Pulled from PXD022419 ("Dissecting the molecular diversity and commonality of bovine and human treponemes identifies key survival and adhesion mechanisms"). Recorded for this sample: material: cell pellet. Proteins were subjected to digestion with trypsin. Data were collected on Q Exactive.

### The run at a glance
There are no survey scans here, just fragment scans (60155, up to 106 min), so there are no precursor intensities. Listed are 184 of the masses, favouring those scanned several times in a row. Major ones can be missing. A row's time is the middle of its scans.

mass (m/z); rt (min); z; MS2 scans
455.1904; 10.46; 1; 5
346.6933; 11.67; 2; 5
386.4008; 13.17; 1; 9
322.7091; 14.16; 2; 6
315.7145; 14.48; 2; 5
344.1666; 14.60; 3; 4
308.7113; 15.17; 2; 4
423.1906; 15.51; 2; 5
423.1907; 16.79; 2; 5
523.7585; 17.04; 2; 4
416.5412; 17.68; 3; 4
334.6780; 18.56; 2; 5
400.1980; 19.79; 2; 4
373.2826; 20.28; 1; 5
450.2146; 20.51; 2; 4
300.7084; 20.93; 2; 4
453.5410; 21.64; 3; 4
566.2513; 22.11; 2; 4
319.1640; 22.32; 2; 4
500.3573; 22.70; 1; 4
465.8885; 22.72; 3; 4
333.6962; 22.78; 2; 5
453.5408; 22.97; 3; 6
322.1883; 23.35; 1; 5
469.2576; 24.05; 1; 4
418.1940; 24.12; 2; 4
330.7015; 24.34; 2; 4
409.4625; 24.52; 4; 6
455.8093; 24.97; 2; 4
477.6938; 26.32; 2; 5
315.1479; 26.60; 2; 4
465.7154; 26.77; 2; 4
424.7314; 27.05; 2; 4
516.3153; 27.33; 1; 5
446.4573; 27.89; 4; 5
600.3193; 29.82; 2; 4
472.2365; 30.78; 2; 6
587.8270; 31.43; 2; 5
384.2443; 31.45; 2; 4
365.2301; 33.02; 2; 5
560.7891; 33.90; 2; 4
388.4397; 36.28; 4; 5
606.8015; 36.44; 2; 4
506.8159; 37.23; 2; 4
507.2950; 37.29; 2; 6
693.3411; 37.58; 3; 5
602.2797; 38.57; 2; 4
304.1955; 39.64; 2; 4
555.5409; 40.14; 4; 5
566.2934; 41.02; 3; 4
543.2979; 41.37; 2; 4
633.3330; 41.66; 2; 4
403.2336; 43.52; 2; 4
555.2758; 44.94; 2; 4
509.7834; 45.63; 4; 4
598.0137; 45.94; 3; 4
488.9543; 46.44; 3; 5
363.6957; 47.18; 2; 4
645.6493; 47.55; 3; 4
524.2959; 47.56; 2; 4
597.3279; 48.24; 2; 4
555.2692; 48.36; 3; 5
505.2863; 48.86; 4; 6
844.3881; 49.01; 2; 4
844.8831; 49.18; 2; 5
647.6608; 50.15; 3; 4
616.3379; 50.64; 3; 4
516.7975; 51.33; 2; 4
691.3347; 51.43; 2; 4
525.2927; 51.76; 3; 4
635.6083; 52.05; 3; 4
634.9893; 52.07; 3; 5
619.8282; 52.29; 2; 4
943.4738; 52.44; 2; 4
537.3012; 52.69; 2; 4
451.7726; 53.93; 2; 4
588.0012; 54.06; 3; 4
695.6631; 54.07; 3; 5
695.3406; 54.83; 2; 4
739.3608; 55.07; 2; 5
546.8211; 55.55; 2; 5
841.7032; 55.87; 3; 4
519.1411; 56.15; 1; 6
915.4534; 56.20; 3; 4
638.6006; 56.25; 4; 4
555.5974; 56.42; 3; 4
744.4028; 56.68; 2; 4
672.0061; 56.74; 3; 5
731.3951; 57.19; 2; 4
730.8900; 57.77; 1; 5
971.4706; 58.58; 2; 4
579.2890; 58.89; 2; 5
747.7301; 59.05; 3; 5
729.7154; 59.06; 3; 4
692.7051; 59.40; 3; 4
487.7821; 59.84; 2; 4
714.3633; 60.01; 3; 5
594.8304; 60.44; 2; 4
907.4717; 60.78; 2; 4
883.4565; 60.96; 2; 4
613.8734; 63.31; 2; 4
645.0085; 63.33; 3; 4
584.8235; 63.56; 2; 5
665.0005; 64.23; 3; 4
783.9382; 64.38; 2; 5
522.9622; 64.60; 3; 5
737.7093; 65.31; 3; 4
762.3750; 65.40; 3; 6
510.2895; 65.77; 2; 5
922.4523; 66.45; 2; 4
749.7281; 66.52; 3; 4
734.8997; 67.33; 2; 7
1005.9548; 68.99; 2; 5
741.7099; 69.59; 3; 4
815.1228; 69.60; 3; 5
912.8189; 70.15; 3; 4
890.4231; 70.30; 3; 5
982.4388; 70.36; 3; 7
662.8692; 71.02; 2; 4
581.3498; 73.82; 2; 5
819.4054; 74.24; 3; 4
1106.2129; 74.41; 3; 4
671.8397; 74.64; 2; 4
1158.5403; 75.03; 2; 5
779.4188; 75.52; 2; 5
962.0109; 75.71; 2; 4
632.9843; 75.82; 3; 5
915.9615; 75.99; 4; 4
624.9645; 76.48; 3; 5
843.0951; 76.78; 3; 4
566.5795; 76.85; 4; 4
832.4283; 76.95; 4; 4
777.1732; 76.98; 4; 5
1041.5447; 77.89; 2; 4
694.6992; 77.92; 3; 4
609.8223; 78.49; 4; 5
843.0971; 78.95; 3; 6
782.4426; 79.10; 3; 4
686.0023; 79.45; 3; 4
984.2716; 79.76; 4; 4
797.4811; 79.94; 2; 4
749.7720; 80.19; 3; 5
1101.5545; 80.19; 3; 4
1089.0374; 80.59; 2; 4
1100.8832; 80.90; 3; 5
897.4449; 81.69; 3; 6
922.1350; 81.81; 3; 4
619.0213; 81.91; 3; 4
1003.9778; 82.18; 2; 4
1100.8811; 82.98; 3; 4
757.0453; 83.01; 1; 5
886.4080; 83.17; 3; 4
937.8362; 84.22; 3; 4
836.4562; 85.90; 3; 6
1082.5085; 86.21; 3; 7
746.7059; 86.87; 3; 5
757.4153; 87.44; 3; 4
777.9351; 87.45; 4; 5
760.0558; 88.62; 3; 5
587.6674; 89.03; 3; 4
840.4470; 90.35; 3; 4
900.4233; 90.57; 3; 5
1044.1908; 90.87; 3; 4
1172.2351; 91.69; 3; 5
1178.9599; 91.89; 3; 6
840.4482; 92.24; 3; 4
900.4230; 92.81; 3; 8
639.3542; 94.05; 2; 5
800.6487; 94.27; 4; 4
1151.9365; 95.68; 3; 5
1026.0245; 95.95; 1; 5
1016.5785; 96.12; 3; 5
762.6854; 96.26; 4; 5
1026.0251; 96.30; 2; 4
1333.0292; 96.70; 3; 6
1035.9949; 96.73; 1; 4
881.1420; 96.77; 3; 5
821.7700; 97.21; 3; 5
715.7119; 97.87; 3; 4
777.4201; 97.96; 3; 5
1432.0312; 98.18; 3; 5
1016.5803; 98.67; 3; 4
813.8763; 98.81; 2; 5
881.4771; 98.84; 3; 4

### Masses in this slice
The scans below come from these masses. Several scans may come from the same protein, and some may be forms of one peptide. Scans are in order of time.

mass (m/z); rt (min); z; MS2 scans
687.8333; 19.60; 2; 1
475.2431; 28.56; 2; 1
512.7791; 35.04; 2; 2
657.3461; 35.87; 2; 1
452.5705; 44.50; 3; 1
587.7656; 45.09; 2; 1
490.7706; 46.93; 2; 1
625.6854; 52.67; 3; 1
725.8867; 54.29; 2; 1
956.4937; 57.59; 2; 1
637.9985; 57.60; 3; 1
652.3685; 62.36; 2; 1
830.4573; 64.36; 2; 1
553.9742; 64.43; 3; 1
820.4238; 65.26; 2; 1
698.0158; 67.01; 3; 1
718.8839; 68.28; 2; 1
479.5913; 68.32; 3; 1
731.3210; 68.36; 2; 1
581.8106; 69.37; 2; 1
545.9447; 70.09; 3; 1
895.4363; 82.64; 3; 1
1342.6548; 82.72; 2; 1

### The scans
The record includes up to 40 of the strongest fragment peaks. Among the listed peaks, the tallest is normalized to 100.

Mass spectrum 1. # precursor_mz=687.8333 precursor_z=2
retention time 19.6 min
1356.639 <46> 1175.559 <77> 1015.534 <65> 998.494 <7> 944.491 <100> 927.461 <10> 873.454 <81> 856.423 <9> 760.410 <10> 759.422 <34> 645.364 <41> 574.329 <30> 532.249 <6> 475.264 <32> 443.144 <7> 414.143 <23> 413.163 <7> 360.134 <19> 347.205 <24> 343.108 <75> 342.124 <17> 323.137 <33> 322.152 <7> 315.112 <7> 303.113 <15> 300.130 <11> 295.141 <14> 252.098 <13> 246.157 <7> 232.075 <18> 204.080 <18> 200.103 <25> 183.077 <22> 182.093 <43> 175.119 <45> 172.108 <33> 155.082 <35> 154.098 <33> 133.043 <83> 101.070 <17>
ID: QAC[Carbamidomethyl]AANNAVQTAR [99%]
Marked peaks:
1356.639 <46>(unassigned) 1175.559 <77>(y11) 1015.534 <65>(y10) 998.494 <7>(y10-17) 944.491 <100>(y9) 927.461 <10>(y9-17) 873.454 <81>(y8) 856.423 <9>(y8-17) 760.410 <10>(unassigned) 759.422 <34>(y7) 645.364 <41>(y6) 574.329 <30>(y5) 532.249 <6>(unassigned) 475.264 <32>(y4) 443.144 <7>(unassigned) 414.143 <23>(b4-17) 413.163 <7>(b4-18) 360.134 <19>(b3) 347.205 <24>(y3) 343.108 <75>(b3-17) 342.124 <17>(b3-18) 323.137 <33>(unassigned) 322.152 <7>(unassigned) 315.112 <7>(unassigned) 303.113 <15>(int(AC[Carbamidomethyl]A)) 300.130 <11>(int(ANN)) 295.141 <14>(unassigned) 252.098 <13>(unassigned) 246.157 <7>(y2) 232.075 <18>(int(AC[Carbamidomethyl])) 204.080 <18>(int(AC[Carbamidomethyl]-28)) 200.103 <25>(b2) 183.077 <22>(b2-17) 182.093 <43>(b2-18) 175.119 <45>(y1) 172.108 <33>(a2) 155.082 <35>(unassigned) 154.098 <33>(unassigned) 133.043 <83>(immonium C(cam)) 101.070 <17>(a1)

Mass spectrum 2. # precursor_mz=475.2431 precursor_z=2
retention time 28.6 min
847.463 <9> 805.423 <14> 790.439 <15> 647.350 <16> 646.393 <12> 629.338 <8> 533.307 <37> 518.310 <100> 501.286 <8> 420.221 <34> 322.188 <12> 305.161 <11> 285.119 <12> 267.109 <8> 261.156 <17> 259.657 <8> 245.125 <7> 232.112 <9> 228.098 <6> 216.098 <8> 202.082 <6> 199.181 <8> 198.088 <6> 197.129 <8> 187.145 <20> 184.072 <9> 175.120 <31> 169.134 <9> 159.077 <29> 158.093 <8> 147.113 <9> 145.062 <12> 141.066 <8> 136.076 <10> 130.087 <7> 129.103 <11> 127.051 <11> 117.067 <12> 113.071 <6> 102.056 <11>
ID: GSGTEPVFR [99%]
Marked peaks:
847.463 <9>(unassigned) 805.423 <14>(y7) 790.439 <15>(unassigned) 647.350 <16>(y5) 646.393 <12>(unassigned) 629.338 <8>(y5-18) 533.307 <37>(unassigned) 518.310 <100>(y4) 501.286 <8>(y4-17) 420.221 <34>(unassigned) 322.188 <12>(y2) 305.161 <11>(y2-17) 285.119 <12>(b4-18) 267.109 <8>(unassigned) 261.156 <17>(unassigned) 259.657 <8>(y4^2+) 245.125 <7>(unassigned) 232.112 <9>(unassigned) 228.098 <6>(unassigned) 216.098 <8>(unassigned) 202.082 <6>(b3) 199.181 <8>(unassigned) 198.088 <6>(unassigned) 197.129 <8>(int(PV)) 187.145 <20>(unassigned) 184.072 <9>(b3-18) 175.120 <31>(y1) 169.134 <9>(int(PV-28)) 159.077 <29>(unassigned) 158.093 <8>(y1-17) 147.113 <9>(unassigned) 145.062 <12>(b2) 141.066 <8>(unassigned) 136.076 <10>(unassigned) 130.087 <7>(unassigned) 129.103 <11>(unassigned) 127.051 <11>(b2-18) 117.067 <12>(a2) 113.071 <6>(unassigned) 102.056 <11>(immonium E)
Likely interfering peptide: TGGSLLGTSR [z=2] - b2 159.077, b3 216.098, y4 420.221, y5 533.307, y6 646.393, y8 790.439, y9 847.463

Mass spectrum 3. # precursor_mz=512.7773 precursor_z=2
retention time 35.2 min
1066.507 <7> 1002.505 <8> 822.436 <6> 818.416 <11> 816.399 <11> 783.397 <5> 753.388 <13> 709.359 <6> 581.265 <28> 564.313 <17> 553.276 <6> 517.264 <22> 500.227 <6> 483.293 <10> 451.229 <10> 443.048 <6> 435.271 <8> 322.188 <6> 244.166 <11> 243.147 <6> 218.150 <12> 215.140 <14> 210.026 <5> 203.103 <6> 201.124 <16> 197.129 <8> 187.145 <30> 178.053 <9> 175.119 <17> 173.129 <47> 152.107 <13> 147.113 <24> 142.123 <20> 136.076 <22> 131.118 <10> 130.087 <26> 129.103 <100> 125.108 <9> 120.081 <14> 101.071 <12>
ID: TGSISKEFR [55%]; alternatively ASISIYNTR [20%]
Different peptides fit this precursor.
Marked peaks for the first candidate:
1066.507 <7>(unassigned) 1002.505 <8>(unassigned) 822.436 <6>(unassigned) 818.416 <11>(unassigned) 816.399 <11>(unassigned) 783.397 <5>(unassigned) 753.388 <13>(unassigned) 709.359 <6>(unassigned) 581.265 <28>(unassigned) 564.313 <17>(unassigned) 553.276 <6>(unassigned) 517.264 <22>(unassigned) 500.227 <6>(unassigned) 483.293 <10>(unassigned) 451.229 <10>(y3) 443.048 <6>(unassigned) 435.271 <8>(unassigned) 322.188 <6>(y2) 244.166 <11>(unassigned) 243.147 <6>(unassigned) 218.150 <12>(unassigned) 215.140 <14>(unassigned) 210.026 <5>(unassigned) 203.103 <6>(unassigned) 201.124 <16>(unassigned) 197.129 <8>(unassigned) 187.145 <30>(unassigned) 178.053 <9>(unassigned) 175.119 <17>(y1) 173.129 <47>(unassigned) 152.107 <13>(unassigned) 147.113 <24>(unassigned) 142.123 <20>(unassigned) 136.076 <22>(unassigned) 131.118 <10>(unassigned) 130.087 <26>(unassigned) 129.103 <100>(unassigned) 125.108 <9>(unassigned) 120.081 <14>(immonium F) 101.071 <12>(unassigned)

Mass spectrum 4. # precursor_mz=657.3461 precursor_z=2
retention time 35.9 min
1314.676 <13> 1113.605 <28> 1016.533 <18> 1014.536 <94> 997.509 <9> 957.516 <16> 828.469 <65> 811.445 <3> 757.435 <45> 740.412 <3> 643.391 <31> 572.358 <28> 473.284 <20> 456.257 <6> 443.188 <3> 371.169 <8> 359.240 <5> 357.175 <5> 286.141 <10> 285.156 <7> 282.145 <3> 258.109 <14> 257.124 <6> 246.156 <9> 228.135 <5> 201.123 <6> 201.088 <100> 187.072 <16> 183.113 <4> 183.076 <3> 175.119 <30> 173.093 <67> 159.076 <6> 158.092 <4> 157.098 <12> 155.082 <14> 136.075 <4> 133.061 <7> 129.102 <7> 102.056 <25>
ID: AEVGEANAVNLAR [99%]
Marked peaks:
1314.676 <13>(unassigned) 1113.605 <28>(y11) 1016.533 <18>(unassigned) 1014.536 <94>(y10) 997.509 <9>(y10-17) 957.516 <16>(y9) 828.469 <65>(y8) 811.445 <3>(y8-17) 757.435 <45>(y7) 740.412 <3>(y7-17) 643.391 <31>(y6) 572.358 <28>(y5) 473.284 <20>(y4) 456.257 <6>(y4-17) 443.188 <3>(unassigned) 371.169 <8>(unassigned) 359.240 <5>(y3) 357.175 <5>(b4) 286.141 <10>(int(EVG)) 285.156 <7>(int(NAV)) 282.145 <3>(b3-18) 258.109 <14>(int(GEA)) 257.124 <6>(int(ANA)) 246.156 <9>(y2) 228.135 <5>(int(NL)) 201.123 <6>(unassigned) 201.088 <100>(b2) 187.072 <16>(int(GE)) 183.113 <4>(unassigned) 183.076 <3>(b2-18) 175.119 <30>(y1) 173.093 <67>(a2) 159.076 <6>(int(GE-28)) 158.092 <4>(y1-17) 157.098 <12>(int(VG)) 155.082 <14>(unassigned) 136.075 <4>(unassigned) 133.061 <7>(unassigned) 129.102 <7>(int(VG-28)) 102.056 <25>(immonium E)

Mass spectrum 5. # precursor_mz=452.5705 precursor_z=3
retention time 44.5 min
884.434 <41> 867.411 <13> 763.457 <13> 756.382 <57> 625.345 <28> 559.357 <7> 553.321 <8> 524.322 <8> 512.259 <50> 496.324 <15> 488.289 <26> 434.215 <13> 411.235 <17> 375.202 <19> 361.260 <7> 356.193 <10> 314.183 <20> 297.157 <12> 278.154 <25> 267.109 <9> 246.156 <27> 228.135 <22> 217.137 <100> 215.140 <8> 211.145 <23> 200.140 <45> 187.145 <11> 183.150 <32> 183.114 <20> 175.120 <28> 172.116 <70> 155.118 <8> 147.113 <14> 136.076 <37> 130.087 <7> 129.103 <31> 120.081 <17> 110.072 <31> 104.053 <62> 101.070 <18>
ID: MINLQMIHEAR [99%]
Marked peaks:
884.434 <41>(y7) 867.411 <13>(y7-17) 763.457 <13>(unassigned) 756.382 <57>(y6) 625.345 <28>(y5) 559.357 <7>(unassigned) 553.321 <8>(unassigned) 524.322 <8>(unassigned) 512.259 <50>(y4) 496.324 <15>(unassigned) 488.289 <26>(unassigned) 434.215 <13>(y7-17^2+) 411.235 <17>(unassigned) 375.202 <19>(y3) 361.260 <7>(unassigned) 356.193 <10>(int(NLQ)) 314.183 <20>(unassigned) 297.157 <12>(unassigned) 278.154 <25>(unassigned) 267.109 <9>(int(HE)) 246.156 <27>(y2) 228.135 <22>(int(IN)) 217.137 <100>(a2) 215.140 <8>(unassigned) 211.145 <23>(unassigned) 200.140 <45>(unassigned) 187.145 <11>(unassigned) 183.150 <32>(unassigned) 183.114 <20>(unassigned) 175.120 <28>(y1) 172.116 <70>(unassigned) 155.118 <8>(unassigned) 147.113 <14>(unassigned) 136.076 <37>(unassigned) 130.087 <7>(unassigned) 129.103 <31>(unassigned) 120.081 <17>(unassigned) 110.072 <31>(immonium H) 104.053 <62>(immonium M) 101.070 <18>(immonium Q)
Likely interfering peptide: KANPIVLEPIMK [z=3] - y1 147.113, b2 200.140, y2 278.154, b3 314.183, b4 411.235, y4 488.289, b5 524.322

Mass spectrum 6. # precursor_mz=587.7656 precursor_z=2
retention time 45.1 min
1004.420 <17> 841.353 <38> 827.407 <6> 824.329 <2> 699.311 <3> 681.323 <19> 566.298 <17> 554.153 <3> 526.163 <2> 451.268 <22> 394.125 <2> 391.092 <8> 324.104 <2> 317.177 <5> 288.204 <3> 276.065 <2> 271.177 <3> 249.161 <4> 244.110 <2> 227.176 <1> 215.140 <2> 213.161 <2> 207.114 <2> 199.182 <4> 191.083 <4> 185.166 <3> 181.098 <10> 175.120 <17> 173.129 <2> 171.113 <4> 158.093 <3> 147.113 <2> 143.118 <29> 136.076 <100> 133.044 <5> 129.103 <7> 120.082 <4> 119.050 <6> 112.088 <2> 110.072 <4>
ID: GLYC[Carbamidomethyl]DDYLR [99%]
Marked peaks:
1004.420 <17>(y7) 841.353 <38>(y6) 827.407 <6>(unassigned) 824.329 <2>(y6-17) 699.311 <3>(unassigned) 681.323 <19>(y5) 566.298 <17>(y4) 554.153 <3>(int(YC[Carbamidomethyl]DD)) 526.163 <2>(unassigned) 451.268 <22>(y3) 394.125 <2>(int(DDY)) 391.092 <8>(int(C[Carbamidomethyl]DD)) 324.104 <2>(int(YC[Carbamidomethyl])) 317.177 <5>(unassigned) 288.204 <3>(y2) 276.065 <2>(int(C[Carbamidomethyl]D)) 271.177 <3>(y2-17) 249.161 <4>(unassigned) 244.110 <2>(unassigned) 227.176 <1>(unassigned) 215.140 <2>(unassigned) 213.161 <2>(unassigned) 207.114 <2>(unassigned) 199.182 <4>(unassigned) 191.083 <4>(unassigned) 185.166 <3>(unassigned) 181.098 <10>(unassigned) 175.120 <17>(y1) 173.129 <2>(unassigned) 171.113 <4>(b2) 158.093 <3>(y1-17) 147.113 <2>(unassigned) 143.118 <29>(a2) 136.076 <100>(immonium Y) 133.044 <5>(immonium C(cam)) 129.103 <7>(unassigned) 120.082 <4>(unassigned) 119.050 <6>(unassigned) 112.088 <2>(immonium R-17) 110.072 <4>(unassigned)

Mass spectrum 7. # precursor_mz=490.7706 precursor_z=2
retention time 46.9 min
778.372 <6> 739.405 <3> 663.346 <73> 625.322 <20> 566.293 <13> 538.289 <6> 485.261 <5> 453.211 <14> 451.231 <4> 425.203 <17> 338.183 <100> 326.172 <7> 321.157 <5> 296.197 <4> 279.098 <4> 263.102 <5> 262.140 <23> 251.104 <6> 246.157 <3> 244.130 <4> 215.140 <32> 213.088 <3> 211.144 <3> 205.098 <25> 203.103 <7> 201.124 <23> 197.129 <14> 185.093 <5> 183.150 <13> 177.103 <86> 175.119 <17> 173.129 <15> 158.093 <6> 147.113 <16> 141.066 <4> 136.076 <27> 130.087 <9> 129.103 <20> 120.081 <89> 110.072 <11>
ID: ELISLYDK [99%]
Marked peaks:
778.372 <6>(unassigned) 739.405 <3>(unassigned) 663.346 <73>(unassigned) 625.322 <20>(y5) 566.293 <13>(unassigned) 538.289 <6>(y4) 485.261 <5>(unassigned) 453.211 <14>(unassigned) 451.231 <4>(unassigned) 425.203 <17>(y3) 338.183 <100>(unassigned) 326.172 <7>(unassigned) 321.157 <5>(unassigned) 296.197 <4>(unassigned) 279.098 <4>(unassigned) 263.102 <5>(unassigned) 262.140 <23>(y2) 251.104 <6>(unassigned) 246.157 <3>(unassigned) 244.130 <4>(y2-18) 215.140 <32>(a2) 213.088 <3>(unassigned) 211.144 <3>(unassigned) 205.098 <25>(unassigned) 203.103 <7>(unassigned) 201.124 <23>(unassigned) 197.129 <14>(unassigned) 185.093 <5>(unassigned) 183.150 <13>(unassigned) 177.103 <86>(unassigned) 175.119 <17>(unassigned) 173.129 <15>(unassigned) 158.093 <6>(unassigned) 147.113 <16>(y1) 141.066 <4>(unassigned) 136.076 <27>(immonium Y) 130.087 <9>(y1-17) 129.103 <20>(y1-18) 120.081 <89>(unassigned) 110.072 <11>(unassigned)
Likely interfering peptide: GFDPIDYR [z=2] - y1 175.119, b2 205.098, y2 338.183, y3 453.211, y4 566.293, y5 663.346, y6 778.372

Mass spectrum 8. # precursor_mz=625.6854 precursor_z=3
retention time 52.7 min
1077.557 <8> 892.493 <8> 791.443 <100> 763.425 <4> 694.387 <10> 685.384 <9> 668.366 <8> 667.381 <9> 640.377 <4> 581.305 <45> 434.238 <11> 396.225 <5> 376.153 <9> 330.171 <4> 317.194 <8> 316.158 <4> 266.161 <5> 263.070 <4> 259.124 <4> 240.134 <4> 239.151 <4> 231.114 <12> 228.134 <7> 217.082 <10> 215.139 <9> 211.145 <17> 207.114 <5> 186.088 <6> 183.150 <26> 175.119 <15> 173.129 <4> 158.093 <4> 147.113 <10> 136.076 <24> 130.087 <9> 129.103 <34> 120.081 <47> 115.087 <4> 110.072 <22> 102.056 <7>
ID: QKVSEIINATPIFTASR [99%]
Marked peaks:
1077.557 <8>(unassigned) 892.493 <8>(y8) 791.443 <100>(y7) 763.425 <4>(b14-17^2+) 694.387 <10>(y6) 685.384 <9>(b6) 668.366 <8>(b6-17) 667.381 <9>(b6-18) 640.377 <4>(unassigned) 581.305 <45>(y5) 434.238 <11>(y4) 396.225 <5>(y7^2+) 376.153 <9>(unassigned) 330.171 <4>(unassigned) 317.194 <8>(unassigned) 316.158 <4>(unassigned) 266.161 <5>(unassigned) 263.070 <4>(unassigned) 259.124 <4>(unassigned) 240.134 <4>(b2-17) 239.151 <4>(b2-18) 231.114 <12>(unassigned) 228.134 <7>(int(IN)) 217.082 <10>(int(SE)) 215.139 <9>(unassigned) 211.145 <17>(int(PI)) 207.114 <5>(unassigned) 186.088 <6>(int(NA)) 183.150 <26>(int(PI-28)) 175.119 <15>(y1) 173.129 <4>(unassigned) 158.093 <4>(y1-17) 147.113 <10>(unassigned) 136.076 <24>(unassigned) 130.087 <9>(unassigned) 129.103 <34>(unassigned) 120.081 <47>(immonium F) 115.087 <4>(unassigned) 110.072 <22>(unassigned) 102.056 <7>(immonium E)

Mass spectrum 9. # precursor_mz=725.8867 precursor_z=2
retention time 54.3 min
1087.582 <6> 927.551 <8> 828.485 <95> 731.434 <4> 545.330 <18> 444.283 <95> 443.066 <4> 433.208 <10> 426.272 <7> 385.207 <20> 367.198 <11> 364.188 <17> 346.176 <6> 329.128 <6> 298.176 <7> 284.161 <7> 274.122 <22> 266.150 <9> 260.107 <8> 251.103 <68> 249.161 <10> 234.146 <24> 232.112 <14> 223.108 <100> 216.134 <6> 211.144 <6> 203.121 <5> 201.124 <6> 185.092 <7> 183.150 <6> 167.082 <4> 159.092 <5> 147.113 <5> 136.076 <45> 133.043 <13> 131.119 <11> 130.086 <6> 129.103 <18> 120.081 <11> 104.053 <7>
ID: SYIC[Carbamidomethyl]VPSVTPLSK [99%]
Marked peaks:
1087.582 <6>(y10) 927.551 <8>(y9) 828.485 <95>(y8) 731.434 <4>(y7) 545.330 <18>(y5) 444.283 <95>(y4) 443.066 <4>(unassigned) 433.208 <10>(unassigned) 426.272 <7>(y4-18) 385.207 <20>(int(PSVT)) 367.198 <11>(unassigned) 364.188 <17>(b3) 346.176 <6>(b3-18) 329.128 <6>(unassigned) 298.176 <7>(int(VTP)) 284.161 <7>(int(VPS)) 274.122 <22>(int(IC[Carbamidomethyl])) 266.150 <9>(int(VPS-18)) 260.107 <8>(int(C[Carbamidomethyl]V)) 251.103 <68>(b2) 249.161 <10>(unassigned) 234.146 <24>(y2) 232.112 <14>(int(C[Carbamidomethyl]V-28)) 223.108 <100>(a2) 216.134 <6>(y2-18) 211.144 <6>(int(PL)) 203.121 <5>(unassigned) 201.124 <6>(int(VT)) 185.092 <7>(int(PS)) 183.150 <6>(int(PL-28)) 167.082 <4>(int(PS-18)) 159.092 <5>(unassigned) 147.113 <5>(y1) 136.076 <45>(immonium Y) 133.043 <13>(immonium C(cam)) 131.119 <11>(unassigned) 130.086 <6>(y1-17) 129.103 <18>(y1-18) 120.081 <11>(unassigned) 104.053 <7>(unassigned)

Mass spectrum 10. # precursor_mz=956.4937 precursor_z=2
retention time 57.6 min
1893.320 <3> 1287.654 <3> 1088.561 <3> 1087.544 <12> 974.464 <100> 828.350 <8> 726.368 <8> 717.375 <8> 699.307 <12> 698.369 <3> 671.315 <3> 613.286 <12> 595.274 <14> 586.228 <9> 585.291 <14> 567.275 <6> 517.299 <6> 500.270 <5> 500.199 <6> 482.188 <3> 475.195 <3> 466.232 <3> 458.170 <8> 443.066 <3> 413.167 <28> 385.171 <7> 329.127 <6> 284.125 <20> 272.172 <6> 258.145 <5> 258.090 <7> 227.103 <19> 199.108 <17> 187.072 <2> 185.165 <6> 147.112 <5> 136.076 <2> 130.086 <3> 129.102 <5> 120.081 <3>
ID: IVPEGESLIPC[Carbamidomethyl]AEQLEK [90%]
Marked peaks:
1893.320 <3>(unassigned) 1287.654 <3>(y11) 1088.561 <3>(unassigned) 1087.544 <12>(y9) 974.464 <100>(y8) 828.350 <8>(unassigned) 726.368 <8>(unassigned) 717.375 <8>(y6) 699.307 <12>(int(PC[Carbamidomethyl]AEQL)) 698.369 <3>(unassigned) 671.315 <3>(unassigned) 613.286 <12>(int(PEGESL)) 595.274 <14>(unassigned) 586.228 <9>(int(PC[Carbamidomethyl]AEQ)) 585.291 <14>(unassigned) 567.275 <6>(unassigned) 517.299 <6>(y4) 500.270 <5>(y4-17) 500.199 <6>(int(PEGES)) 482.188 <3>(unassigned) 475.195 <3>(unassigned) 466.232 <3>(unassigned) 458.170 <8>(int(PC[Carbamidomethyl]AE)) 443.066 <3>(unassigned) 413.167 <28>(int(PEGE)) 385.171 <7>(unassigned) 329.127 <6>(int(PC[Carbamidomethyl]A)) 284.125 <20>(int(PEG)) 272.172 <6>(unassigned) 258.145 <5>(y2-18) 258.090 <7>(unassigned) 227.103 <19>(unassigned) 199.108 <17>(unassigned) 187.072 <2>(unassigned) 185.165 <6>(a2) 147.112 <5>(y1) 136.076 <2>(unassigned) 130.086 <3>(y1-17) 129.102 <5>(y1-18) 120.081 <3>(unassigned)

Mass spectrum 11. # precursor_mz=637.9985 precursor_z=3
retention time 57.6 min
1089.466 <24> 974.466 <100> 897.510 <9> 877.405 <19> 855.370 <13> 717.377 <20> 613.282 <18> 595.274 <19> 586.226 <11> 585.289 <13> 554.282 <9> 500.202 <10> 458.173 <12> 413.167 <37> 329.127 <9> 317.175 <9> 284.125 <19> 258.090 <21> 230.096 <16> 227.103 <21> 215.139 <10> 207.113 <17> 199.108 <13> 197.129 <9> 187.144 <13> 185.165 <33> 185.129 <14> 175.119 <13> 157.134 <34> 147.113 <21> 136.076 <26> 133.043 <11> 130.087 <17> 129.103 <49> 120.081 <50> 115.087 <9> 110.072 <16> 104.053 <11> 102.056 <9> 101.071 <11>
Same neutral mass as scan 10, at another charge and at about the same time. The peaks in common include that scan's y1, y6 and y8.
ID: IVPEGESLIPC[Carbamidomethyl]AEQLEK [90%]
Marked peaks:
1089.466 <24>(unassigned) 974.466 <100>(y8) 897.510 <9>(unassigned) 877.405 <19>(y7) 855.370 <13>(unassigned) 717.377 <20>(y6) 613.282 <18>(int(PEGESL)) 595.274 <19>(unassigned) 586.226 <11>(int(PC[Carbamidomethyl]AEQ)) 585.289 <13>(unassigned) 554.282 <9>(unassigned) 500.202 <10>(int(PEGES)) 458.173 <12>(int(PC[Carbamidomethyl]AE)) 413.167 <37>(int(PEGE)) 329.127 <9>(int(PC[Carbamidomethyl]A)) 317.175 <9>(unassigned) 284.125 <19>(int(PEG)) 258.090 <21>(unassigned) 230.096 <16>(unassigned) 227.103 <21>(unassigned) 215.139 <10>(unassigned) 207.113 <17>(unassigned) 199.108 <13>(unassigned) 197.129 <9>(unassigned) 187.144 <13>(unassigned) 185.165 <33>(a2) 185.129 <14>(unassigned) 175.119 <13>(unassigned) 157.134 <34>(unassigned) 147.113 <21>(y1) 136.076 <26>(unassigned) 133.043 <11>(immonium C(cam)) 130.087 <17>(y1-17) 129.103 <49>(y1-18) 120.081 <50>(unassigned) 115.087 <9>(unassigned) 110.072 <16>(unassigned) 104.053 <11>(unassigned) 102.056 <9>(immonium E) 101.071 <11>(immonium Q)

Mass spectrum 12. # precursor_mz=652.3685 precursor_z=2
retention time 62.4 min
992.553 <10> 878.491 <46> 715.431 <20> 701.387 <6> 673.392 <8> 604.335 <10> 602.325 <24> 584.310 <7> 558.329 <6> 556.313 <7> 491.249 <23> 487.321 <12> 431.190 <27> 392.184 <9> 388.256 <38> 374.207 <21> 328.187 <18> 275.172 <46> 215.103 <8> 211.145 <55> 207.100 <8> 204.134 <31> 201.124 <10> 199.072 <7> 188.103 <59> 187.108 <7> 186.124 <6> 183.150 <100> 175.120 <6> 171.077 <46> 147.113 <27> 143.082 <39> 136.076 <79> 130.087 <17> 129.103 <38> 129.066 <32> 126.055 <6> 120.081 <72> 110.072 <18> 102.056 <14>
ID: NTPLYLDVLAGK [98%]
Marked peaks:
992.553 <10>(unassigned) 878.491 <46>(y8) 715.431 <20>(y7) 701.387 <6>(int(PLYLDV)) 673.392 <8>(unassigned) 604.335 <10>(unassigned) 602.325 <24>(unassigned) 584.310 <7>(unassigned) 558.329 <6>(unassigned) 556.313 <7>(unassigned) 491.249 <23>(int(YLDV)) 487.321 <12>(y5) 431.190 <27>(unassigned) 392.184 <9>(int(YLD)) 388.256 <38>(y4) 374.207 <21>(int(PLY)) 328.187 <18>(int(LDV)) 275.172 <46>(y3) 215.103 <8>(unassigned) 211.145 <55>(unassigned) 207.100 <8>(unassigned) 204.134 <31>(y2) 201.124 <10>(unassigned) 199.072 <7>(b2-17) 188.103 <59>(a2) 187.108 <7>(y2-17) 186.124 <6>(y2-18) 183.150 <100>(unassigned) 175.120 <6>(unassigned) 171.077 <46>(unassigned) 147.113 <27>(y1) 143.082 <39>(unassigned) 136.076 <79>(immonium Y) 130.087 <17>(y1-17) 129.103 <38>(y1-18) 129.066 <32>(unassigned) 126.055 <6>(unassigned) 120.081 <72>(unassigned) 110.072 <18>(unassigned) 102.056 <14>(unassigned)

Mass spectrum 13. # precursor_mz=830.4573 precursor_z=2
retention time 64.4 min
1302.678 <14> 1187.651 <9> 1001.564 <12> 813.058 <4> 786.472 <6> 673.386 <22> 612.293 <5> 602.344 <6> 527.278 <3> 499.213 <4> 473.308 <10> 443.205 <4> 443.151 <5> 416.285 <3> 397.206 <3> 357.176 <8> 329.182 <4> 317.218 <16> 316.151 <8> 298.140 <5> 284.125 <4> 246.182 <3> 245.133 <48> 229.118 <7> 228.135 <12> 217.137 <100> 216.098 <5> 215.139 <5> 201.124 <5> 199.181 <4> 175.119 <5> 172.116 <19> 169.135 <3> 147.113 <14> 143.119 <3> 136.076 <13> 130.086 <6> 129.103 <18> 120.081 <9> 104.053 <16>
ID: MLLDSVNTIAEGVAVK [99%]
Marked peaks:
1302.678 <14>(y13) 1187.651 <9>(y12) 1001.564 <12>(y10) 813.058 <4>(unassigned) 786.472 <6>(y8) 673.386 <22>(y7) 612.293 <5>(unassigned) 602.344 <6>(y6) 527.278 <3>(unassigned) 499.213 <4>(unassigned) 473.308 <10>(y5) 443.205 <4>(unassigned) 443.151 <5>(unassigned) 416.285 <3>(y4) 397.206 <3>(unassigned) 357.176 <8>(int(AEGV)) 329.182 <4>(int(NTI)) 317.218 <16>(y3) 316.151 <8>(int(LDS)) 298.140 <5>(int(LDS-18)) 284.125 <4>(unassigned) 246.182 <3>(y2) 245.133 <48>(b2) 229.118 <7>(int(LD)) 228.135 <12>(int(GVA)) 217.137 <100>(a2) 216.098 <5>(int(NT)) 215.139 <5>(int(TI)) 201.124 <5>(int(LD-28)) 199.181 <4>(unassigned) 175.119 <5>(unassigned) 172.116 <19>(unassigned) 169.135 <3>(unassigned) 147.113 <14>(y1) 143.119 <3>(unassigned) 136.076 <13>(unassigned) 130.086 <6>(y1-17) 129.103 <18>(y1-18) 120.081 <9>(unassigned) 104.053 <16>(immonium M)

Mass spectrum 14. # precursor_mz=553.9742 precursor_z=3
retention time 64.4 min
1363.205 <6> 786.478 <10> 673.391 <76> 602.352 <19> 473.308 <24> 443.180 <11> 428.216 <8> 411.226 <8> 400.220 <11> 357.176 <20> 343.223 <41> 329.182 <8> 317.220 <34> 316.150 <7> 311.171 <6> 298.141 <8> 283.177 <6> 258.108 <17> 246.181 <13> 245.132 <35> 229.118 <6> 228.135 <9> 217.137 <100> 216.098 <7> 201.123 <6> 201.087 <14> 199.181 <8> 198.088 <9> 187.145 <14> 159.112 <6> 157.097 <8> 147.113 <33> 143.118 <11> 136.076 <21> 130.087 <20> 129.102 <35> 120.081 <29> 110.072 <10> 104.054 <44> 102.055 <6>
Same neutral mass as scan 13, in a different charge state and at about the same time. Shared peaks include that scan's b2, y1, y2, y3, y5, y6, y7 and y8.
ID: MLLDSVNTIAEGVAVK [99%]
Marked peaks:
1363.205 <6>(unassigned) 786.478 <10>(y8) 673.391 <76>(y7) 602.352 <19>(y6) 473.308 <24>(y5) 443.180 <11>(unassigned) 428.216 <8>(unassigned) 411.226 <8>(unassigned) 400.220 <11>(int(NTIA)) 357.176 <20>(int(AEGV)) 343.223 <41>(unassigned) 329.182 <8>(int(NTI)) 317.220 <34>(y3) 316.150 <7>(int(LDS)) 311.171 <6>(int(NTI-18)) 298.141 <8>(int(LDS-18)) 283.177 <6>(unassigned) 258.108 <17>(int(AEG)) 246.181 <13>(y2) 245.132 <35>(b2) 229.118 <6>(int(LD)) 228.135 <9>(int(GVA)) 217.137 <100>(a2) 216.098 <7>(int(NT)) 201.123 <6>(int(LD-28)) 201.087 <14>(int(AE)) 199.181 <8>(unassigned) 198.088 <9>(int(NT-18)) 187.145 <14>(unassigned) 159.112 <6>(y3^2+) 157.097 <8>(int(GV)) 147.113 <33>(y1) 143.118 <11>(unassigned) 136.076 <21>(unassigned) 130.087 <20>(y1-17) 129.102 <35>(y1-18) 120.081 <29>(unassigned) 110.072 <10>(unassigned) 104.054 <44>(immonium M) 102.055 <6>(immonium E)

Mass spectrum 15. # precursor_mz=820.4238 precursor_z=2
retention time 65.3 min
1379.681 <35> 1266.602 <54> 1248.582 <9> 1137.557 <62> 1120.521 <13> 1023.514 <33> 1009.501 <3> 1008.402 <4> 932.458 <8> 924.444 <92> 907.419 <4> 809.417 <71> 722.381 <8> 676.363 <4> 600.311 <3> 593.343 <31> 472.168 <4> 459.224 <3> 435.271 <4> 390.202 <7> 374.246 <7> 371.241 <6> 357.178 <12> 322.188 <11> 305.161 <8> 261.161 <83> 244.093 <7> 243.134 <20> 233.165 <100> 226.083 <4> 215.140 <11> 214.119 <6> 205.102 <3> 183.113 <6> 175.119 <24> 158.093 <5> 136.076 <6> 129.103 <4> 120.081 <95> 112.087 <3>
ID: LFLENVDSEGTIFR [99%]
Marked peaks:
1379.681 <35>(y12) 1266.602 <54>(y11) 1248.582 <9>(y11-18) 1137.557 <62>(y10) 1120.521 <13>(y10-17) 1023.514 <33>(y9) 1009.501 <3>(unassigned) 1008.402 <4>(unassigned) 932.458 <8>(unassigned) 924.444 <92>(y8) 907.419 <4>(y8-17) 809.417 <71>(y7) 722.381 <8>(y6) 676.363 <4>(unassigned) 600.311 <3>(unassigned) 593.343 <31>(y5) 472.168 <4>(unassigned) 459.224 <3>(unassigned) 435.271 <4>(y3) 390.202 <7>(int(FLE)) 374.246 <7>(b3) 371.241 <6>(unassigned) 357.178 <12>(int(LEN)) 322.188 <11>(y2) 305.161 <8>(y2-17) 261.161 <83>(b2) 244.093 <7>(int(EN)) 243.134 <20>(int(LE)) 233.165 <100>(a2) 226.083 <4>(int(EN-18)) 215.140 <11>(int(TI)) 214.119 <6>(int(NV)) 205.102 <3>(unassigned) 183.113 <6>(unassigned) 175.119 <24>(y1) 158.093 <5>(y1-17) 136.076 <6>(unassigned) 129.103 <4>(unassigned) 120.081 <95>(immonium F) 112.087 <3>(immonium R-17)

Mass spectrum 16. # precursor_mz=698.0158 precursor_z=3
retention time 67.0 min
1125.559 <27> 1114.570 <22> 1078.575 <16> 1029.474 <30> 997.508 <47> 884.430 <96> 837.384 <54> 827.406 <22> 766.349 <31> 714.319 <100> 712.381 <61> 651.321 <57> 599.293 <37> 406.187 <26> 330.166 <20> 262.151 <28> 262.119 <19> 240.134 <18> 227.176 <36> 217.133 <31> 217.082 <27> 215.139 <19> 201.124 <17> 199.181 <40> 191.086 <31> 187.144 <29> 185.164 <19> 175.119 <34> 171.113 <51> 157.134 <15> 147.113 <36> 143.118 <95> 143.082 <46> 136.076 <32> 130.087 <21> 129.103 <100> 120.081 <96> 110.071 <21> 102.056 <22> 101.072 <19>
ID: DADRAGQPFALLADFNGSAR [90%]
Marked peaks:
1125.559 <27>(unassigned) 1114.570 <22>(unassigned) 1078.575 <16>(unassigned) 1029.474 <30>(b10) 997.508 <47>(unassigned) 884.430 <96>(unassigned) 837.384 <54>(y8) 827.406 <22>(unassigned) 766.349 <31>(y7) 714.319 <100>(b7) 712.381 <61>(unassigned) 651.321 <57>(y6) 599.293 <37>(unassigned) 406.187 <26>(b8^2+) 330.166 <20>(unassigned) 262.151 <28>(unassigned) 262.119 <19>(unassigned) 240.134 <18>(unassigned) 227.176 <36>(unassigned) 217.133 <31>(unassigned) 217.082 <27>(unassigned) 215.139 <19>(unassigned) 201.124 <17>(unassigned) 199.181 <40>(unassigned) 191.086 <31>(unassigned) 187.144 <29>(unassigned) 185.164 <19>(unassigned) 175.119 <34>(y1) 171.113 <51>(unassigned) 157.134 <15>(unassigned) 147.113 <36>(unassigned) 143.118 <95>(unassigned) 143.082 <46>(unassigned) 136.076 <32>(unassigned) 130.087 <21>(unassigned) 129.103 <100>(unassigned) 120.081 <96>(immonium F) 110.071 <21>(unassigned) 102.056 <22>(unassigned) 101.072 <19>(immonium Q)

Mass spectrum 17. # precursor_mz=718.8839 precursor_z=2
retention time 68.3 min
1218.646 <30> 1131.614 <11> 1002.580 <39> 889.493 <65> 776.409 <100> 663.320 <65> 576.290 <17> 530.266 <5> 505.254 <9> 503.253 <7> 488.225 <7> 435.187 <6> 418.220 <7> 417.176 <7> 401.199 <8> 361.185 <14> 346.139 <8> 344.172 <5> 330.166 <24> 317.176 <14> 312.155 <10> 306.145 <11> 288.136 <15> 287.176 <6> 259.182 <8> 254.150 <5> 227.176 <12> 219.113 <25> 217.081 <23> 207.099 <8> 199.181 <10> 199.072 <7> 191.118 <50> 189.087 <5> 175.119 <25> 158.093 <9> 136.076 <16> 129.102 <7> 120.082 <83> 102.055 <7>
ID: AFSELILSASGWR [99%]
Marked peaks:
1218.646 <30>(y11) 1131.614 <11>(y10) 1002.580 <39>(y9) 889.493 <65>(y8) 776.409 <100>(y7) 663.320 <65>(y6) 576.290 <17>(y5) 530.266 <5>(b5-18) 505.254 <9>(y4) 503.253 <7>(unassigned) 488.225 <7>(y4-17) 435.187 <6>(b4) 418.220 <7>(y3) 417.176 <7>(b4-18) 401.199 <8>(y3-17) 361.185 <14>(unassigned) 346.139 <8>(unassigned) 344.172 <5>(y2-17) 330.166 <24>(int(SEL)) 317.176 <14>(unassigned) 312.155 <10>(int(SEL-18)) 306.145 <11>(b3) 288.136 <15>(b3-18) 287.176 <6>(unassigned) 259.182 <8>(unassigned) 254.150 <5>(unassigned) 227.176 <12>(int(LI)) 219.113 <25>(b2) 217.081 <23>(int(SE)) 207.099 <8>(unassigned) 199.181 <10>(int(LI-28)) 199.072 <7>(int(SE-18)) 191.118 <50>(a2) 189.087 <5>(int(SE-28)) 175.119 <25>(y1) 158.093 <9>(y1-17) 136.076 <16>(unassigned) 129.102 <7>(unassigned) 120.082 <83>(immonium F) 102.055 <7>(immonium E)

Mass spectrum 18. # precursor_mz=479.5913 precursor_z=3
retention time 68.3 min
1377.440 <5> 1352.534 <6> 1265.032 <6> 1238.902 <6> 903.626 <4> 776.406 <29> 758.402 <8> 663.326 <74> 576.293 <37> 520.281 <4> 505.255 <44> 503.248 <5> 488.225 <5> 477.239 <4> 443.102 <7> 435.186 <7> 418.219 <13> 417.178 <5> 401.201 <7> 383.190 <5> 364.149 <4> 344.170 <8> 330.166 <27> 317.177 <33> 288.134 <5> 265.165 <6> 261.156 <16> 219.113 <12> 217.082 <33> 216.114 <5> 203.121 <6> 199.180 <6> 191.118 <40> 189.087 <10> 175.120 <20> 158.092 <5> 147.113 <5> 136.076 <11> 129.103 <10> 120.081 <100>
The same neutral mass as scan 17, in a different charge state and at about the same time. Shared peaks include that scan's b2, b4, y1, y3, y4, y5, y6 and y7.
ID: AFSELILSASGWR [99%]
Marked peaks:
1377.440 <5>(unassigned) 1352.534 <6>(unassigned) 1265.032 <6>(unassigned) 1238.902 <6>(unassigned) 903.626 <4>(unassigned) 776.406 <29>(y7) 758.402 <8>(y7-18) 663.326 <74>(y6) 576.293 <37>(y5) 520.281 <4>(unassigned) 505.255 <44>(y4) 503.248 <5>(unassigned) 488.225 <5>(y4-17) 477.239 <4>(int(FSEL)) 443.102 <7>(unassigned) 435.186 <7>(b4) 418.219 <13>(y3) 417.178 <5>(b4-18) 401.201 <7>(y3-17) 383.190 <5>(unassigned) 364.149 <4>(int(FSE)) 344.170 <8>(y2-17) 330.166 <27>(int(SEL)) 317.177 <33>(unassigned) 288.134 <5>(b3-18) 265.165 <6>(unassigned) 261.156 <16>(unassigned) 219.113 <12>(b2) 217.082 <33>(int(SE)) 216.114 <5>(unassigned) 203.121 <6>(unassigned) 199.180 <6>(unassigned) 191.118 <40>(a2) 189.087 <10>(int(SE-28)) 175.120 <20>(y1) 158.092 <5>(y1-17) 147.113 <5>(unassigned) 136.076 <11>(unassigned) 129.103 <10>(unassigned) 120.081 <100>(immonium F)

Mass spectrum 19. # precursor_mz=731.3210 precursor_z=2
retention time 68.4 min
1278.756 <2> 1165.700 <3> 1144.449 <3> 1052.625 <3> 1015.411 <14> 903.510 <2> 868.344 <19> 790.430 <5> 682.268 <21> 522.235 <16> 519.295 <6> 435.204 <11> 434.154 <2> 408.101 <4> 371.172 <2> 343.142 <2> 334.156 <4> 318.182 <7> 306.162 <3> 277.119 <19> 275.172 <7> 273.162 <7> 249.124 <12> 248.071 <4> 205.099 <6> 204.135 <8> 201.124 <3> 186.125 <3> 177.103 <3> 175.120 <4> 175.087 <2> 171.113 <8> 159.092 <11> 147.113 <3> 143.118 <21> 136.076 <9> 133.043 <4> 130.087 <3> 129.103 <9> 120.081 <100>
ID: GLFEFWC[Carbamidomethyl]SC[Carbamidomethyl]AGK [99%]
Marked peaks:
1278.756 <2>(unassigned) 1165.700 <3>(unassigned) 1144.449 <3>(y9) 1052.625 <3>(unassigned) 1015.411 <14>(y8) 903.510 <2>(unassigned) 868.344 <19>(y7) 790.430 <5>(unassigned) 682.268 <21>(y6) 522.235 <16>(y5) 519.295 <6>(unassigned) 435.204 <11>(y4) 434.154 <2>(int(WC[Carbamidomethyl]S)) 408.101 <4>(int(C[Carbamidomethyl]SC[Carbamidomethyl])) 371.172 <2>(unassigned) 343.142 <2>(unassigned) 334.156 <4>(int(FW)) 318.182 <7>(b3) 306.162 <3>(int(FW-28)) 277.119 <19>(int(FE)) 275.172 <7>(y3) 273.162 <7>(unassigned) 249.124 <12>(int(FE-28)) 248.071 <4>(int(C[Carbamidomethyl]S)) 205.099 <6>(unassigned) 204.135 <8>(y2) 201.124 <3>(unassigned) 186.125 <3>(y2-18) 177.103 <3>(unassigned) 175.120 <4>(unassigned) 175.087 <2>(unassigned) 171.113 <8>(b2) 159.092 <11>(immonium W) 147.113 <3>(y1) 143.118 <21>(a2) 136.076 <9>(unassigned) 133.043 <4>(immonium C(cam)) 130.087 <3>(y1-17) 129.103 <9>(y1-18) 120.081 <100>(immonium F)

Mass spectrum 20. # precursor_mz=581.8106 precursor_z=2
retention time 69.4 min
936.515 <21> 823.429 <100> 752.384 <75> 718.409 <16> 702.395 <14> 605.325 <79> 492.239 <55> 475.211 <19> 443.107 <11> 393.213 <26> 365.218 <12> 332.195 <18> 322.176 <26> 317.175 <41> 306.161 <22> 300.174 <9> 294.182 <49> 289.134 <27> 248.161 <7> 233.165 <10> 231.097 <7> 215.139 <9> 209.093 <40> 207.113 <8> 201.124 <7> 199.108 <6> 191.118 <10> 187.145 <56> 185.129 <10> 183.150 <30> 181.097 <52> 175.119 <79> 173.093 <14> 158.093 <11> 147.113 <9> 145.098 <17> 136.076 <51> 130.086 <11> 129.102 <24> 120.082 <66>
ID: EPIAFIWMR [99%]
Marked peaks:
936.515 <21>(y7) 823.429 <100>(y6) 752.384 <75>(unassigned) 718.409 <16>(unassigned) 702.395 <14>(unassigned) 605.325 <79>(y4) 492.239 <55>(y3) 475.211 <19>(y3-17) 443.107 <11>(unassigned) 393.213 <26>(b4-18) 365.218 <12>(unassigned) 332.195 <18>(int(IAF)) 322.176 <26>(b3-18) 317.175 <41>(unassigned) 306.161 <22>(y2) 300.174 <9>(int(IW)) 294.182 <49>(unassigned) 289.134 <27>(y2-17) 248.161 <7>(unassigned) 233.165 <10>(unassigned) 231.097 <7>(unassigned) 215.139 <9>(unassigned) 209.093 <40>(b2-18) 207.113 <8>(unassigned) 201.124 <7>(unassigned) 199.108 <6>(a2) 191.118 <10>(unassigned) 187.145 <56>(unassigned) 185.129 <10>(int(IA)) 183.150 <30>(unassigned) 181.097 <52>(unassigned) 175.119 <79>(y1) 173.093 <14>(unassigned) 158.093 <11>(y1-17) 147.113 <9>(unassigned) 145.098 <17>(unassigned) 136.076 <51>(unassigned) 130.086 <11>(unassigned) 129.102 <24>(unassigned) 120.082 <66>(immonium F)

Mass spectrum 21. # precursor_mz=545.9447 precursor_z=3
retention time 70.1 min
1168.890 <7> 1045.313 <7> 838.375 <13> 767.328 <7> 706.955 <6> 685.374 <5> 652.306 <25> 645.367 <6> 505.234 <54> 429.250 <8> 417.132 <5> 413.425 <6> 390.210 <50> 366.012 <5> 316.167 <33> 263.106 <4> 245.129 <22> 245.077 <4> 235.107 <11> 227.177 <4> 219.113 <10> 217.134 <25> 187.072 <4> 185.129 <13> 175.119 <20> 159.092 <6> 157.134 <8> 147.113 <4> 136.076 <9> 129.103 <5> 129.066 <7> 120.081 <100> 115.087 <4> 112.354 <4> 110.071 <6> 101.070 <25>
ID: AGQPFALLADFN[Deamidated]GSAR [99%]
Marked peaks:
1168.890 <7>(unassigned) 1045.313 <7>(unassigned) 838.375 <13>(y8) 767.328 <7>(y7) 706.955 <6>(unassigned) 685.374 <5>(b7) 652.306 <25>(y6) 645.367 <6>(unassigned) 505.234 <54>(y5) 429.250 <8>(int(PFAL)) 417.132 <5>(unassigned) 413.425 <6>(unassigned) 390.210 <50>(y4) 366.012 <5>(unassigned) 316.167 <33>(y3-17) 263.106 <4>(int(DF)) 245.129 <22>(int(PF)) 245.077 <4>(unassigned) 235.107 <11>(int(DF-28)) 227.177 <4>(int(LL)) 219.113 <10>(int(FA)) 217.134 <25>(int(PF-28)) 187.072 <4>(int(AD)) 185.129 <13>(int(AL)) 175.119 <20>(y1) 159.092 <6>(unassigned) 157.134 <8>(int(AL-28)) 147.113 <4>(unassigned) 136.076 <9>(unassigned) 129.103 <5>(unassigned) 129.066 <7>(b2) 120.081 <100>(immonium F) 115.087 <4>(unassigned) 112.354 <4>(unassigned) 110.071 <6>(unassigned) 101.070 <25>(a2)

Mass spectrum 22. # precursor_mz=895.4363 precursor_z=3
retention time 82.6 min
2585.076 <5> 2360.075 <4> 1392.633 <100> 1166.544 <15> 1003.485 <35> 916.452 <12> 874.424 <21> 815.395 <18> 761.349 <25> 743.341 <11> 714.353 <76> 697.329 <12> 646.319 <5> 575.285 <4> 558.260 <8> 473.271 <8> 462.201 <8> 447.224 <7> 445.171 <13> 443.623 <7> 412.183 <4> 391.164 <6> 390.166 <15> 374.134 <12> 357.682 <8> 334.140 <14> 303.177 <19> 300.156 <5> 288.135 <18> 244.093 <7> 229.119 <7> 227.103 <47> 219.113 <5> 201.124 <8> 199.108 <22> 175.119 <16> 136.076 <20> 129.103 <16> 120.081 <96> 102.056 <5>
ID: QDFALADIFASLPEYSTTPANEQR [99%]
Marked peaks:
2585.076 <5>(unassigned) 2360.075 <4>(unassigned) 1392.633 <100>(y12) 1166.544 <15>(y10) 1003.485 <35>(y9) 916.452 <12>(y8) 874.424 <21>(b8) 815.395 <18>(y7) 761.349 <25>(b7) 743.341 <11>(b7-18) 714.353 <76>(y6) 697.329 <12>(y6-17) 646.319 <5>(b6) 575.285 <4>(b5) 558.260 <8>(b5-17) 473.271 <8>(unassigned) 462.201 <8>(b4) 447.224 <7>(int(DFAL)) 445.171 <13>(b4-17) 443.623 <7>(unassigned) 412.183 <4>(int(PANE)) 391.164 <6>(b3) 390.166 <15>(int(PEY)) 374.134 <12>(b3-17) 357.682 <8>(y6^2+) 334.140 <14>(int(DFA)) 303.177 <19>(y2) 300.156 <5>(int(LAD)) 288.135 <18>(unassigned) 244.093 <7>(b2) 229.119 <7>(int(DI)) 227.103 <47>(int(PE)) 219.113 <5>(int(FA)) 201.124 <8>(int(SL)) 199.108 <22>(int(TP)) 175.119 <16>(y1) 136.076 <20>(immonium Y) 129.103 <16>(unassigned) 120.081 <96>(immonium F) 102.056 <5>(immonium E)

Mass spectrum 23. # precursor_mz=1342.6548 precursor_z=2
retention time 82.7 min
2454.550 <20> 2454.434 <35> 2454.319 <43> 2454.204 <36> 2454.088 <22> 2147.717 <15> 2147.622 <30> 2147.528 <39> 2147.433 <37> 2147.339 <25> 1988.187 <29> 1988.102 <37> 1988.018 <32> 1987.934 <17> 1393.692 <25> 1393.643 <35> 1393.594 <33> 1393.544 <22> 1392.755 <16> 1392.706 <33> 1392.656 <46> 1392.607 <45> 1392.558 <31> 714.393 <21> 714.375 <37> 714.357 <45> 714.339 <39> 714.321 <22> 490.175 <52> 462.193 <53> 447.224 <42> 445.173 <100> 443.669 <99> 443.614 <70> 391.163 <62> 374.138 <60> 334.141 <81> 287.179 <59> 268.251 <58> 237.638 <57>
The same neutral mass as scan 22, in a different charge state and at about the same time. Shared peaks include scan 22's b3, b4, y6 and y12.
ID: QDFALADIFASLPEYSTTPANEQR [60%]
Marked peaks:
2454.550 <20>(unassigned) 2454.434 <35>(unassigned) 2454.319 <43>(unassigned) 2454.204 <36>(unassigned) 2454.088 <22>(unassigned) 2147.717 <15>(unassigned) 2147.622 <30>(unassigned) 2147.528 <39>(unassigned) 2147.433 <37>(unassigned) 2147.339 <25>(unassigned) 1988.187 <29>(unassigned) 1988.102 <37>(unassigned) 1988.018 <32>(unassigned) 1987.934 <17>(unassigned) 1393.692 <25>(unassigned) 1393.643 <35>(unassigned) 1393.594 <33>(unassigned) 1393.544 <22>(unassigned) 1392.755 <16>(unassigned) 1392.706 <33>(unassigned) 1392.656 <46>(y12) 1392.607 <45>(unassigned) 1392.558 <31>(unassigned) 714.393 <21>(unassigned) 714.375 <37>(unassigned) 714.357 <45>(y6) 714.339 <39>(unassigned) 714.321 <22>(unassigned) 490.175 <52>(unassigned) 462.193 <53>(b4) 447.224 <42>(int(DFAL)) 445.173 <100>(b4-17) 443.669 <99>(unassigned) 443.614 <70>(unassigned) 391.163 <62>(b3) 374.138 <60>(b3-17) 334.141 <81>(int(DFA)) 287.179 <59>(unassigned) 268.251 <58>(unassigned) 237.638 <57>(unassigned)

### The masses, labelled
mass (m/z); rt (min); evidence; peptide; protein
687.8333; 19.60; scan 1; QAC[Carbamidomethyl]AANNAVQTAR; Phosphoglucomutase (A0AAE6IRY7)
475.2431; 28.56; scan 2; GSGTEPVFR; Phosphoglucomutase (A0AAE6IRY7)
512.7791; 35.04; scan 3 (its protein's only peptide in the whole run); TGSISKEFR (uncertain); Phosphoribosylaminoimidazolecarboxamide formyltransferase / IMP cyclohydrolase (A0A1I3LDD8), if the peptide is right (rests on one peptide)
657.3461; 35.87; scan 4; AEVGEANAVNLAR; Phosphoglucomutase (A0AAE6IRY7)
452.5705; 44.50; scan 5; MINLQMIHEAR; ilvA
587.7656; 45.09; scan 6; GLYC[Carbamidomethyl]DDYLR; Uncharacterized protein (A0A0B7H1W0)
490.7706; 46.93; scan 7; ELISLYDK; Uncharacterized protein (A0A0B7H1W0)
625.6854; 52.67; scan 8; QKVSEIINATPIFTASR; ilvA
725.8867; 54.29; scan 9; SYIC[Carbamidomethyl]VPSVTPLSK; ilvA
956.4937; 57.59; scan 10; IVPEGESLIPC[Carbamidomethyl]AEQLEK; Phosphoglucomutase (A0AAE6IRY7)
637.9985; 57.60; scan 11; IVPEGESLIPC[Carbamidomethyl]AEQLEK; Phosphoglucomutase (A0AAE6IRY7)
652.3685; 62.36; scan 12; NTPLYLDVLAGK; Uncharacterized protein (A0A0B7H1W0)
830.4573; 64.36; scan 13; MLLDSVNTIAEGVAVK; ilvA
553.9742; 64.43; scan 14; MLLDSVNTIAEGVAVK; ilvA
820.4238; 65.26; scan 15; LFLENVDSEGTIFR; Uncharacterized protein (A0A0B7H1W0)
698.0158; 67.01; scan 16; DADRAGQPFALLADFNGSAR; Phosphoglucomutase (A0AAE6IRY7)
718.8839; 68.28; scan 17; AFSELILSASGWR; Phosphoglucomutase (A0AAE6IRY7)
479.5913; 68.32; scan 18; AFSELILSASGWR; Phosphoglucomutase (A0AAE6IRY7)
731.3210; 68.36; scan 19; GLFEFWC[Carbamidomethyl]SC[Carbamidomethyl]AGK; Phosphoglucomutase (A0AAE6IRY7)
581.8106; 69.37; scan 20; EPIAFIWMR; Phosphoglucomutase (A0AAE6IRY7)
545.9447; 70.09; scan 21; AGQPFALLADFN[Deamidated]GSAR; Phosphoglucomutase (A0AAE6IRY7)
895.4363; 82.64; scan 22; QDFALADIFASLPEYSTTPANEQR; Phosphoglucomutase (A0AAE6IRY7)
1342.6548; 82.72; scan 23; QDFALADIFASLPEYSTTPANEQR (uncertain); Phosphoglucomutase (A0AAE6IRY7), if the peptide is right

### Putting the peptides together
- Scans 1, 2, 4, 10, 11, 16, 17, 18, 19, 20, 21 and 22: 10 peptides of Phosphoglucomutase (FUT82_03595, A0AAE6IRY7, Treponema phagedenis). These scans cover residues 22-34, 167-179, 238-257, 287-303, 401-413, 464-475, 479-502 and 578-595 of its 626 residues. Scan 23 may belong here too.
- Scans 5, 8, 9, 13 and 14: 4 peptides of Threonine ammonia-lyase (ilvA, A0A0B7GW96, Treponema phagedenis). These scans cover residues 1-28, 90-102 and 215-230 of its 399 residues.
- Scans 6, 7, 12 and 15: 4 peptides of Uncharacterized protein (TPHV1_500041, A0A0B7H1W0, Treponema phagedenis). These scans cover residues 114-121, 144-152, 207-218 and 233-246 of its 288 residues.